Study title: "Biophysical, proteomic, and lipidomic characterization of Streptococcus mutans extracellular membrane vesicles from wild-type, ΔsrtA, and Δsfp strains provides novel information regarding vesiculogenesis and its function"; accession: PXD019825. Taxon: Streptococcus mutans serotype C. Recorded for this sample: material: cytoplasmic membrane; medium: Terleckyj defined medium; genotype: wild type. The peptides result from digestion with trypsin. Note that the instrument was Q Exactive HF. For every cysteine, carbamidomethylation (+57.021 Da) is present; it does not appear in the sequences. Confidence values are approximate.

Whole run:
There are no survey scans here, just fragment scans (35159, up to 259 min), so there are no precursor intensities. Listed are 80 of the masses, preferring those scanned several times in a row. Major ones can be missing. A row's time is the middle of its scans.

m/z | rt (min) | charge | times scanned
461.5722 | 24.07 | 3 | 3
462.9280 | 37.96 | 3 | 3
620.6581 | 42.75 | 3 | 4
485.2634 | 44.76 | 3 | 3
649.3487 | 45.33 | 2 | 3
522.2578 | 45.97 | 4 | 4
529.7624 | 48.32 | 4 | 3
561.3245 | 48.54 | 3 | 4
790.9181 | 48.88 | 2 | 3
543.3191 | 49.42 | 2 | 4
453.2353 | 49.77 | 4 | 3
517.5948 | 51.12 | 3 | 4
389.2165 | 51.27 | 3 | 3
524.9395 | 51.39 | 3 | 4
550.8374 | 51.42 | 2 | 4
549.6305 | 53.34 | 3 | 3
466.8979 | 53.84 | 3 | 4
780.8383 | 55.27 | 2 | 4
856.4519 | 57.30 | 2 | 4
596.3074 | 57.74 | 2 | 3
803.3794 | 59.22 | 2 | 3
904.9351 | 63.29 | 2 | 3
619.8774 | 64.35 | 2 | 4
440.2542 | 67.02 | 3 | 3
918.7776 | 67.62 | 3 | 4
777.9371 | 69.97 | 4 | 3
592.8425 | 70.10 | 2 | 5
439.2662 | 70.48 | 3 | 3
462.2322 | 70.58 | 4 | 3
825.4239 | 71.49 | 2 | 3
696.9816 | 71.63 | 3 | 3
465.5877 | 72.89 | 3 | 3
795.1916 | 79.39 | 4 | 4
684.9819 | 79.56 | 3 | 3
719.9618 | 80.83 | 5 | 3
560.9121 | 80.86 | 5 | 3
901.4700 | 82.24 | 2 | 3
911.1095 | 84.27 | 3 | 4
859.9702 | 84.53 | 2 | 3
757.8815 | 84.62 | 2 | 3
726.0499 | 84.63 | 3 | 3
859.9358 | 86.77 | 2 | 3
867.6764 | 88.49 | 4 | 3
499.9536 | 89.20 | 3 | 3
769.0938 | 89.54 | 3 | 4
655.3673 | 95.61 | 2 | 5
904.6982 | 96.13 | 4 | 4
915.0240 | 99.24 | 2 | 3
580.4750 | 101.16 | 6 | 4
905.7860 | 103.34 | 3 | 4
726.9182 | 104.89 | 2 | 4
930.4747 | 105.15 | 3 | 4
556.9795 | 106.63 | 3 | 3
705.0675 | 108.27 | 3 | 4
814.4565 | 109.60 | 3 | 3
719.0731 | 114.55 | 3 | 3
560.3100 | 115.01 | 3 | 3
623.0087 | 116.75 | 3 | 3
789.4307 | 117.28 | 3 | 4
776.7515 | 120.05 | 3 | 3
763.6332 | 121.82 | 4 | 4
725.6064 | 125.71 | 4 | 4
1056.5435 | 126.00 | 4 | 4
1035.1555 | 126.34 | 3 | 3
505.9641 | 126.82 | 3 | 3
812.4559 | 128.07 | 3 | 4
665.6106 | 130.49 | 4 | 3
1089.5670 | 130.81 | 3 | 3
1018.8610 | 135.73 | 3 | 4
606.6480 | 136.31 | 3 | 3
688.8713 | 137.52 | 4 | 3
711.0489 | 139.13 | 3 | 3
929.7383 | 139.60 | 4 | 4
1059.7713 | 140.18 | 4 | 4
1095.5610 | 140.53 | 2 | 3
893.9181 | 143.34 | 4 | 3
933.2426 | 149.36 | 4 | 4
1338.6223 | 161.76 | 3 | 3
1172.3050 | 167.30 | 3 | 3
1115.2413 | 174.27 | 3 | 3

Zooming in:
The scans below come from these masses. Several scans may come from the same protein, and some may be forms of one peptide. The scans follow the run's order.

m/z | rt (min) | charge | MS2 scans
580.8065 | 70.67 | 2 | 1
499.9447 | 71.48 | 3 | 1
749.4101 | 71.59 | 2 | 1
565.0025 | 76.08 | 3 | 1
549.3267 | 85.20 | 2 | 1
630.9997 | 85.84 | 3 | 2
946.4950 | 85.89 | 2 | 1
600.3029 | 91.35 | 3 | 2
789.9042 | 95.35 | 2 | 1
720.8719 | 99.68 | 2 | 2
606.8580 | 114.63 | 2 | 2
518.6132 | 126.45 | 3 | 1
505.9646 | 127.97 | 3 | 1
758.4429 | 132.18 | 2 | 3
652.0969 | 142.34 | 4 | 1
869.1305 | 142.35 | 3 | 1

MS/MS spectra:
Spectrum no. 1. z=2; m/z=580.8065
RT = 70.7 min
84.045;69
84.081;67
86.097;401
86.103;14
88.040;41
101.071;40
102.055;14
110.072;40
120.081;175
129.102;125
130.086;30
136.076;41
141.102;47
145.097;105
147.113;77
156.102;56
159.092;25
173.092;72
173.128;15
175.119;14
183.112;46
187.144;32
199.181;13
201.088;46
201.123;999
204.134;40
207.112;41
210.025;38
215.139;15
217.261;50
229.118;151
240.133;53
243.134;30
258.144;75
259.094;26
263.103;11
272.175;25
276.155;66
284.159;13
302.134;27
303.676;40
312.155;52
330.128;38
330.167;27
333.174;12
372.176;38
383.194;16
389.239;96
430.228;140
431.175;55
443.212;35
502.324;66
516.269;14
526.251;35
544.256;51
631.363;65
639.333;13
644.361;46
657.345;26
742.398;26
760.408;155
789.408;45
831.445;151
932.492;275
Candidate sequences:
#1 DITAEELLEK (prob. 99%)
Identified fragments: E-H2O immonium at 84.045; K-NH3 immonium at 84.081; L/I immonium at 86.097; a1 at 88.040; E immonium at 102.055; y1-H2O at 129.102; y1-NH3 at 130.086; internal-TA-CO at 145.097; y1 at 147.113; internal-TA at 173.092; internal-IT-CO at 187.144; internal-AE at 201.088; a2 at 201.123; internal-IT at 215.139; b2 at 229.118; internal-EL at 243.134; y2-H2O at 258.144; internal-EE at 259.094; y2 at 276.155; internal-TAE at 302.134; b3-H2O at 312.155; internal-AEE at 330.128; b3 at 330.167; internal-EEL at 372.176; b4-H2O at 383.194; y3 at 389.239; internal-TAEE at 431.175; internal-AEEL at 443.212; y4 at 502.324; y5 at 631.363; y6-H2O at 742.398; y6 at 760.408; y7 at 831.445; y8 at 932.492

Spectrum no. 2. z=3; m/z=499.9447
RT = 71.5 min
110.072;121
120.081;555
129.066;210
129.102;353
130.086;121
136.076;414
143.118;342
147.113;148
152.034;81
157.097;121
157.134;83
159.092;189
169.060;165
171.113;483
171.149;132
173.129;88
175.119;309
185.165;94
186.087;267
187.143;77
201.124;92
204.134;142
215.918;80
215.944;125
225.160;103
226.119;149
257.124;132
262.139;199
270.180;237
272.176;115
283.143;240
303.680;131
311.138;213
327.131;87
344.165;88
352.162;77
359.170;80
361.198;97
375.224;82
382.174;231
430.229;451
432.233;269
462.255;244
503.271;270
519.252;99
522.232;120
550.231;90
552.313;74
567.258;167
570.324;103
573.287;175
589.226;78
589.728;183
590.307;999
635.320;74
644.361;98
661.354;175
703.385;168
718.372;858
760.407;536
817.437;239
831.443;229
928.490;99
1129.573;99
Candidate sequences:
#1 VAVVGSGPAGLSAAWR (prob. 99%)
Identified fragments: a2 at 143.118; W immonium at 159.092; b2 at 171.113; y1 at 175.119; internal-GPA at 226.119; b3 at 270.180; y2 at 361.198; y3 at 432.233; y4 at 503.271; b7-H2O at 552.313; b7 at 570.324; y5 at 590.307; y6 at 703.385; y7 at 760.407; y8 at 831.443; y9 at 928.490; y12 at 1129.573
Another precursor seems to contribute: GQFYAIVGAQSLDK/3 at m/z 499.60, with y1 at 147.113; b2 at 186.087; y2 at 262.139; y3 at 375.224; y4 at 462.255; b5 at 567.258; y6 at 661.354; y7 at 718.372; y8 at 817.437

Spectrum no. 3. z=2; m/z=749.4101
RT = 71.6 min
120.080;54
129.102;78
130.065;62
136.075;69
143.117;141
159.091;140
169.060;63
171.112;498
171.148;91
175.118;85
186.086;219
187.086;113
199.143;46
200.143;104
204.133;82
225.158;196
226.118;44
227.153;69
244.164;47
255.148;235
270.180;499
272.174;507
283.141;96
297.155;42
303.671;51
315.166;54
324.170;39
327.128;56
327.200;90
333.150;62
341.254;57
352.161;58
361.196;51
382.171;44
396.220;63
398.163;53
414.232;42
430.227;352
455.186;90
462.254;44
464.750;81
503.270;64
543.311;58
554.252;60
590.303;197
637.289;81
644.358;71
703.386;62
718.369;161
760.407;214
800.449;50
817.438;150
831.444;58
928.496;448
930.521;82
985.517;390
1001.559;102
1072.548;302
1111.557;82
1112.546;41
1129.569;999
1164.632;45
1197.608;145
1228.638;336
Same neutral mass as scan 2, in a different charge state and at about the same time. Shared peaks include scan 2's y2, y4, y5, y6, y7, y8, y9 and y12.
Candidate sequences:
#1 VAVVGSGPAGLSAAWR (prob. 99%)
Identified fragments: a2 at 143.117; W immonium at 159.091; b2 at 171.112; internal-VV-CO at 171.148; y1 at 175.118; internal-VV at 199.143; internal-GPA at 226.118; b3 at 270.180; internal-GPAG at 283.141; internal-AVVG at 327.200; y2 at 361.196; y9^2+ at 464.750; y4 at 503.270; y5 at 590.303; y6 at 703.386; y7 at 760.407; y8 at 831.444; y9 at 928.496; y10 at 985.517; y11 at 1072.548; y12-H2O at 1111.557; y12-NH3 at 1112.546; y12 at 1129.569; y13 at 1228.638
Another precursor seems to contribute: GQFYAIVGAQSLDK/2 at m/z 748.89, with b2 at 186.086; y4 at 462.254; y7 at 718.369; y8 at 817.438; y9 at 930.521; y10 at 1001.559

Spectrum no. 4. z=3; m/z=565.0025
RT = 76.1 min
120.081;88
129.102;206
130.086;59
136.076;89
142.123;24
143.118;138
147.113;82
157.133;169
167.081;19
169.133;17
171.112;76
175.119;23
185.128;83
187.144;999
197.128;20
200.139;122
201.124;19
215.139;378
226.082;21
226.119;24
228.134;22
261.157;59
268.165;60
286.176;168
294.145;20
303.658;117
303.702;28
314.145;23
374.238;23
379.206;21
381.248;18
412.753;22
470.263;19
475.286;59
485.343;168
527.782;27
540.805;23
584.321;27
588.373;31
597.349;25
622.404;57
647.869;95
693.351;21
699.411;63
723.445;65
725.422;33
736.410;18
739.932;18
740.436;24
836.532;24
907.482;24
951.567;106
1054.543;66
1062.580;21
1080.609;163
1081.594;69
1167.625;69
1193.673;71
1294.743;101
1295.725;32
Candidate sequences:
#1 TLAITLEDLTHPLKK (prob. 99%)
Identified fragments: y1-H2O at 129.102; y1-NH3 at 130.086; y1 at 147.113; internal-LA-CO at 157.133; internal-LA at 185.128; a2 at 187.144; b2-H2O at 197.128; b2 at 215.139; b3-H2O at 268.165; b3 at 286.176; b4-H2O at 381.248; y4 at 485.343; y9^2+ at 540.805; y10^2+ at 597.349; y5 at 622.404; y11^2+ at 647.869; y6 at 723.445; y13^2+ at 739.932; y13^2+ isotope at 740.436; y7 at 836.532; y8 at 951.567; y9-H2O at 1062.580; y9 at 1080.609; y10 at 1193.673; y11 at 1294.743

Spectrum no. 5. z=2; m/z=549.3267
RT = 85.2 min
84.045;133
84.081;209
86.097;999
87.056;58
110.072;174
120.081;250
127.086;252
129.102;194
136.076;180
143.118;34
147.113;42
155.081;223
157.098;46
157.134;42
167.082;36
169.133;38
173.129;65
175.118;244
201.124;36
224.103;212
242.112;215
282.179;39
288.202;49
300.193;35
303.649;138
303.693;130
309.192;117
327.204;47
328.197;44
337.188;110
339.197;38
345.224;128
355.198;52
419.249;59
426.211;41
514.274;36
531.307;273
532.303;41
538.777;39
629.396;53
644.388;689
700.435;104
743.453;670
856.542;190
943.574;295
Candidate sequences:
#1 GPSLVIWGIR (prob. 99%)
Identified fragments: L/I immonium at 86.097; a2 at 127.086; b2 at 155.081; internal-SL-CO at 173.129; y1 at 175.118; internal-SL at 201.124; b3-H2O at 224.103; b3 at 242.112; internal-SLV-H2O at 282.179; y2 at 288.202; internal-SLV at 300.193; a4 at 327.204; y3-NH3 at 328.197; b4-H2O at 337.188; y3 at 345.224; b4 at 355.198; y4-NH3 at 514.274; y4 at 531.307; y5 at 644.388; y6 at 743.453; y7 at 856.542; y8 at 943.574

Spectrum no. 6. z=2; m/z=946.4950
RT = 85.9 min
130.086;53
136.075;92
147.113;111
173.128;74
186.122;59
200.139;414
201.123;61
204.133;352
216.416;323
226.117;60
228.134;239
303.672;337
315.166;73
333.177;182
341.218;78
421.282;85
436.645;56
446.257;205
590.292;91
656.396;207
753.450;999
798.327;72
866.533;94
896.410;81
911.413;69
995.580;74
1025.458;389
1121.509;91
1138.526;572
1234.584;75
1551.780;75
Candidate sequences:
#1 NLLDSDTHELPPLLEGK with an M+1 precursor (prob. 99%)
Identified fragments: y1-NH3 at 130.086; y1 at 147.113; y2-H2O at 186.122; a2 at 200.139; y2 at 204.133; b2 at 228.134; y3-H2O at 315.166; y3 at 333.177; b3 at 341.218; internal-LPPL at 421.282; y4 at 446.257; y6 at 656.396; y7 at 753.450; y8 at 866.533; b8 at 896.410; y9 at 995.580; b9 at 1025.458; b10-NH3 at 1121.509; b10 at 1138.526

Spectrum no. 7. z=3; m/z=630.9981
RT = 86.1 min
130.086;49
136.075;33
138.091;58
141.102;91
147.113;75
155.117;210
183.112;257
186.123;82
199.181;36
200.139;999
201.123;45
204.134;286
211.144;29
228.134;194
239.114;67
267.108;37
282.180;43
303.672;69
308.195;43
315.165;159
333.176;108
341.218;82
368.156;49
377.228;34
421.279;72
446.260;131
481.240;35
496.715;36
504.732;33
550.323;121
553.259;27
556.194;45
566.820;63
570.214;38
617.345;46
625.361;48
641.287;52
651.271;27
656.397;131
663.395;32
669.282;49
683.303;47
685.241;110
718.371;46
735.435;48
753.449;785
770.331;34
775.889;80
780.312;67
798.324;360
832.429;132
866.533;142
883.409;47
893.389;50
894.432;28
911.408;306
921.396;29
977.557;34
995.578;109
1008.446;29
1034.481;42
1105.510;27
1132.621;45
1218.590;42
Candidate sequences:
#1 NLLDSDTHELPPLLEGK (prob. 99%)
Identified fragments: y1-NH3 at 130.086; y1 at 147.113; y2-H2O at 186.123; a2 at 200.139; y2 at 204.134; internal-LP at 211.144; b2 at 228.134; internal-TH at 239.114; internal-HE at 267.108; internal-LPP at 308.195; y3-H2O at 315.165; y3 at 333.176; b3 at 341.218; internal-THE at 368.156; y7^2+ at 377.228; internal-LPPL at 421.279; y4 at 446.260; internal-THEL at 481.240; internal-PPLLE at 550.323; y10^2+ at 566.820; y11^2+ at 617.345; y6 at 656.397; y13^2+ at 718.371; y7-H2O at 735.435; y7 at 753.449; y14^2+ at 775.889; y15^2+ at 832.429; y8 at 866.533; y9-H2O at 977.557; y9 at 995.578

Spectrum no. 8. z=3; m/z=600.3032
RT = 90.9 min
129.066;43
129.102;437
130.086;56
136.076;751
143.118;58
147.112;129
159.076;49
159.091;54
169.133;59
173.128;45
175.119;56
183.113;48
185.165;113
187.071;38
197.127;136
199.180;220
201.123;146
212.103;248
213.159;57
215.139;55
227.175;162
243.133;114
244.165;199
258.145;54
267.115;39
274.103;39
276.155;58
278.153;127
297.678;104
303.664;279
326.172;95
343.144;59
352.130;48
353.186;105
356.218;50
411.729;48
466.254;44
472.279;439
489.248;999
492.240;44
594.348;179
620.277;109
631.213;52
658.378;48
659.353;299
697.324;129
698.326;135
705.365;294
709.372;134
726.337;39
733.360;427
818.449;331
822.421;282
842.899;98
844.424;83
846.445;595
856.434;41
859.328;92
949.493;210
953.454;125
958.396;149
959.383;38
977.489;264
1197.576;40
Candidate sequences:
#1 SDRFGGLLMYGIPNMK (prob. 99%)
Identified fragments: y1-H2O at 129.102; y1-NH3 at 130.086; Y immonium at 136.076; y1 at 147.112; internal-LL-CO at 199.180; internal-PN at 212.103; internal-LL at 227.175; y2 at 278.153; internal-PNM at 343.144; internal-MYG at 352.130; y4 at 489.248; b6 at 620.277; y6 at 659.353; a7 at 705.365; b7 at 733.360; a8 at 818.449; y7 at 822.421; b8 at 846.445; y15^2+ at 856.434; a9 at 949.493; y8 at 953.454; b9 at 977.489; b11 at 1197.576

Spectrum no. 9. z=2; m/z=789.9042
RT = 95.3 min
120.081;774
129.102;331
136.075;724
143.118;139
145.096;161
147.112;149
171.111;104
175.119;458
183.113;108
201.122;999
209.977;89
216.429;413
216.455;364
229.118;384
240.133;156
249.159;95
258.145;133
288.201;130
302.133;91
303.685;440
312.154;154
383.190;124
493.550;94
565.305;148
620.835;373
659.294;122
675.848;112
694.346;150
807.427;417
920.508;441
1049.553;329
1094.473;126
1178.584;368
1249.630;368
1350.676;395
Against scan 1, the neutral mass is about 418.20 Da heavier. Recurring here: scan 1's b2. Shifted by that mass: scan 1's y1 to 565.305 (y4 here), y2 to 694.346 (y5 here), y3 to 807.427 (y6 here), y4 to 920.508 (y7 here), y5 to 1049.553 (y8 here).
Candidate sequences:
#1 DITAEELLEKFDR (prob. 99%)
Identified fragments: F immonium at 120.081; y1 at 175.119; a2 at 201.122; b2 at 229.118; internal-EK-H2O at 240.133; internal-EK at 258.145; internal-TAE at 302.133; b3-H2O at 312.154; b4-H2O at 383.190; y4 at 565.305; b6 at 659.294; y11^2+ at 675.848; y5 at 694.346; y6 at 807.427; y7 at 920.508; y8 at 1049.553; y9 at 1178.584; y10 at 1249.630; y11 at 1350.676

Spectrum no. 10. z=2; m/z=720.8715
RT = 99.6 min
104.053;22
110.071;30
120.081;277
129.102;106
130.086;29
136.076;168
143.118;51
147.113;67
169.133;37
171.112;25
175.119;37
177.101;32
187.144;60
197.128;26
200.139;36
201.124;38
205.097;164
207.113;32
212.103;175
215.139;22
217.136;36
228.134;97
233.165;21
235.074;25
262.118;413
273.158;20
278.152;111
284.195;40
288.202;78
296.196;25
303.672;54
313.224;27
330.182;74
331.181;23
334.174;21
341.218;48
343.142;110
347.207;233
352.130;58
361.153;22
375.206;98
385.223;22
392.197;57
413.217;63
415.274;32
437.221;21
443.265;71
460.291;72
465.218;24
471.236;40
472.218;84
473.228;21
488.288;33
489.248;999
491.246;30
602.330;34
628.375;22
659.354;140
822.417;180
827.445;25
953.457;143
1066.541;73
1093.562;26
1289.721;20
Relative to scan 8, the neutral mass is about 358.16 Da lighter. The peaks in common include scan 8's y1, y2, y4, y6, y7 and y8. Shifted by that mass: that scan's b6 to 262.118 (b3 here), b7 to 375.206 (b4 here), b8 to 488.288 (b5 here).
Candidate sequences:
#1 FGGLLMYGIPNMK (prob. 99%)
Identified fragments: M immonium at 104.053; F immonium at 120.081; y1-H2O at 129.102; y1-NH3 at 130.086; Y immonium at 136.076; internal-GL-CO at 143.118; y1 at 147.113; internal-GL at 171.112; a2 at 177.101; b2 at 205.097; internal-PN at 212.103; internal-GGL at 228.134; b3 at 262.118; y2 at 278.152; internal-GLL at 284.195; y6^2+ at 330.182; internal-YGI at 334.174; internal-GGLL at 341.218; internal-PNM at 343.142; a4 at 347.207; internal-MYG at 352.130; b4 at 375.206; y3 at 392.197; a5 at 460.291; internal-LMYG at 465.218; y4-H2O at 471.236; y4-NH3 at 472.218; b5 at 488.288; y4 at 489.248; y5 at 602.330; y6 at 659.354; y7 at 822.417; y8 at 953.457; y9 at 1066.541

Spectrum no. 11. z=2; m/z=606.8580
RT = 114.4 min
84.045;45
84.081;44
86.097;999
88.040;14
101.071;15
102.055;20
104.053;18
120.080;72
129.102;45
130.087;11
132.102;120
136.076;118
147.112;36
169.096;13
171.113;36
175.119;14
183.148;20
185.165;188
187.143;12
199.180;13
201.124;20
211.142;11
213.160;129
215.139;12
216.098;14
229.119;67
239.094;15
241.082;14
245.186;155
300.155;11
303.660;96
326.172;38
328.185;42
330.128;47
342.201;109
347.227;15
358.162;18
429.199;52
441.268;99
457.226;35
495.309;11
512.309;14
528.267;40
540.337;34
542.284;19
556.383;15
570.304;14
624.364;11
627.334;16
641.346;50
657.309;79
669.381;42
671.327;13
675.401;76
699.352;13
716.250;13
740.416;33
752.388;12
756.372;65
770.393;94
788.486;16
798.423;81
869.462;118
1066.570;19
Candidate sequences:
#1 LVEVVEEAVII (prob. 99%)
Identified fragments: E-H2O immonium at 84.045; L/I immonium at 86.097; E immonium at 102.055; y1 at 132.102; internal-AV at 171.113; a2 at 185.165; internal-VE-CO at 201.124; b2 at 213.160; internal-VE at 229.119; y2 at 245.186; internal-EAV at 300.155; internal-VEV at 328.185; internal-EEA at 330.128; b3 at 342.201; internal-VEE at 358.162; internal-VEEA at 429.199; b4 at 441.268; internal-EVVE at 457.226; b5 at 540.337; b6 at 669.381; b7 at 798.423; b8 at 869.462

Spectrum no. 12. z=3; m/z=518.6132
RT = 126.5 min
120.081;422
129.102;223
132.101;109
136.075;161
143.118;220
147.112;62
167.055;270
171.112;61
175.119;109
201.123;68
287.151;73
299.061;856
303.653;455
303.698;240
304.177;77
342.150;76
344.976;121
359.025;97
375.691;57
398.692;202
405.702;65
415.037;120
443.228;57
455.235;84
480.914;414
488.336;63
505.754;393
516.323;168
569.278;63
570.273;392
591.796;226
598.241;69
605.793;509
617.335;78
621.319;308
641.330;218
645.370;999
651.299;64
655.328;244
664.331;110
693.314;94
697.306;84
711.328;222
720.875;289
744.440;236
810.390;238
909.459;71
Candidate sequences:
#1 FRLVEVVEEAVII + a calcium ion in place of two protons (+37.947 Da) (site open) (prob. 90%)
Identified fragments: F immonium at 120.081; y1 at 132.101; internal-AV-CO at 143.118; internal-AV at 171.112; b2-NH3 at 287.151; b2 at 304.177; a4 at 488.336; b8^2+ at 505.754; b4 at 516.323; b9^2+ at 570.273; b10^2+ at 605.793; b5 at 645.370; b11^2+ at 655.328; y6-H2O at 693.314; y6 at 711.328; b6 at 744.440; y7 at 810.390; y8 at 909.459

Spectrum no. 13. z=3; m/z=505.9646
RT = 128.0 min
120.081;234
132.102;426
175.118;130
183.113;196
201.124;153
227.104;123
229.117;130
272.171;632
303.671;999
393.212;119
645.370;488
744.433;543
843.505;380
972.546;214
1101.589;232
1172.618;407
Relative to scan 12, the neutral mass is about 37.95 Da lighter. The peaks in common include that scan's b5, b6 and y1.
Candidate sequences:
#1 FRLVEVVEEAVII (prob. 99%)
Identified fragments: F immonium at 120.081; y1 at 132.102; internal-VE-CO at 201.124; internal-VE at 229.117; b5 at 645.370; b6 at 744.433; b7 at 843.505; b8 at 972.546; b9 at 1101.589; b10 at 1172.618

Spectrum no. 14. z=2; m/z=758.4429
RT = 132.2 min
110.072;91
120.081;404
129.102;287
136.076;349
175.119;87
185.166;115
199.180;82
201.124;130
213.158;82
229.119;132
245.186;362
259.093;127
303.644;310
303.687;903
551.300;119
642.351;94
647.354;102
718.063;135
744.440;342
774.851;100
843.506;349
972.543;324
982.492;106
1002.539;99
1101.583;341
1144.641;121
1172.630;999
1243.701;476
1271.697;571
The same neutral mass as scan 13, in a different charge state, but 4 min later. The peaks in common include that scan's b6, b7, b8, b9 and b10.
Candidate sequences:
#1 FRLVEVVEEAVII (prob. 99%)
Identified fragments: F immonium at 120.081; internal-LV-CO at 185.166; internal-VE-CO at 201.124; internal-LV at 213.158; internal-VE at 229.119; y2 at 245.186; internal-EE at 259.093; b9^2+ at 551.300; b6 at 744.440; b7 at 843.506; b8 at 972.543; b9 at 1101.583; a10 at 1144.641; b10 at 1172.630; a11 at 1243.701; b11 at 1271.697

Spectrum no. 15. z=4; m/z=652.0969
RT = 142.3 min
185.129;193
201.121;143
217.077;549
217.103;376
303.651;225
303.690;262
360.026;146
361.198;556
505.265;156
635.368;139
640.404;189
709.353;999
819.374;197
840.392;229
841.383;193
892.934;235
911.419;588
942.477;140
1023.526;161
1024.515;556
Candidate sequences:
#1 AIEGTEEVIKADLVLLAMGFTGAEK (prob. 90%)
Identified fragments: b2 at 185.129; y5 at 505.265; y7 at 709.353; y8 at 840.392; b9 at 942.477; y10 at 1024.515

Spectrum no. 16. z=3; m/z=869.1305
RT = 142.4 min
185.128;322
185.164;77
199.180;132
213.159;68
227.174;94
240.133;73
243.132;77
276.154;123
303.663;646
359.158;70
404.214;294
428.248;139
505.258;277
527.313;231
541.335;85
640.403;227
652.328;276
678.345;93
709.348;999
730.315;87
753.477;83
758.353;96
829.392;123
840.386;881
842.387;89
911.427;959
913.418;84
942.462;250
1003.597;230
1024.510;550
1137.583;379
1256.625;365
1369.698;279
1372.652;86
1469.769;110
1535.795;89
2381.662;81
Same neutral mass as scan 15, in a different charge state and at about the same time. The peaks in common include that scan's b2, b9, y5, y7, y8 and y10.
Candidate sequences:
#1 AIEGTEEVIKADLVLLAMGFTGAEK (prob. 99%)
Identified fragments: b2 at 185.128; internal-VI-CO at 185.164; internal-LL-CO at 199.180; internal-VI at 213.159; internal-LL at 227.174; internal-IE at 243.132; y2 at 276.154; y4 at 404.214; internal-IKAD at 428.248; y5 at 505.258; y6 at 652.328; y7 at 709.348; b7 at 730.315; b8 at 829.392; y8 at 840.386; y9 at 911.427; b9 at 942.462; y10 at 1024.510; y11 at 1137.583; b12 at 1256.625; b13 at 1369.698; y15 at 1535.795

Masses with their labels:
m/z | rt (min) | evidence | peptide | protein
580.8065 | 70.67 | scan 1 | DITAEELLEK | gltB
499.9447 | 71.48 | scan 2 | VAVVGSGPAGLSAAWR | gltB
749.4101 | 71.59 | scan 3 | VAVVGSGPAGLSAAWR | gltB
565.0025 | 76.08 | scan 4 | TLAITLEDLTHPLKK | YbhB/YbcL family Raf kinase inhibitor-like protein (A0AAX1K3B4)
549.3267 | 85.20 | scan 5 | GPSLVIWGIR | gltB
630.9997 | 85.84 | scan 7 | NLLDSDTHELPPLLEGK | gltB
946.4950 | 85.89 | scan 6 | NLLDSDTHELPPLLEGK with an M+1 precursor | gltB
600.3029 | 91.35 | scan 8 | SDRFGGLLMYGIPNMK | gltB
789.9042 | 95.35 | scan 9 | DITAEELLEKFDR | gltB
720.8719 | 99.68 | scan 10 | FGGLLMYGIPNMK | gltB
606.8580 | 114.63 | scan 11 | LVEVVEEAVII | rpsQ
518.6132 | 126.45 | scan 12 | FRLVEVVEEAVII plus a calcium ion in place of two protons (+37.947 Da), site not determined | rpsQ
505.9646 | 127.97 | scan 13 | FRLVEVVEEAVII | rpsQ
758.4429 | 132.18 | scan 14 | FRLVEVVEEAVII | rpsQ
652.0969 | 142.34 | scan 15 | AIEGTEEVIKADLVLLAMGFTGAEK | gltB
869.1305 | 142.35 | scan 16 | AIEGTEEVIKADLVLLAMGFTGAEK | gltB

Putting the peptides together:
- Scans 1, 2, 3, 5, 6, 7, 8, 9, 10, 15 and 16: 8 peptides of NADPH-dependent glutamate synthase (Small subunit) (gltB, Q8CWY8). These scans cover residues 158-173, 187-202, 231-243, 279-295, 395-419 and 450-459 of its 478 residues.
- Scans 11, 12, 13 and 14: 2 peptides of Small ribosomal subunit protein uS17 (rpsQ, Q8DS22). These scans cover residues 74-86 of its 86 residues.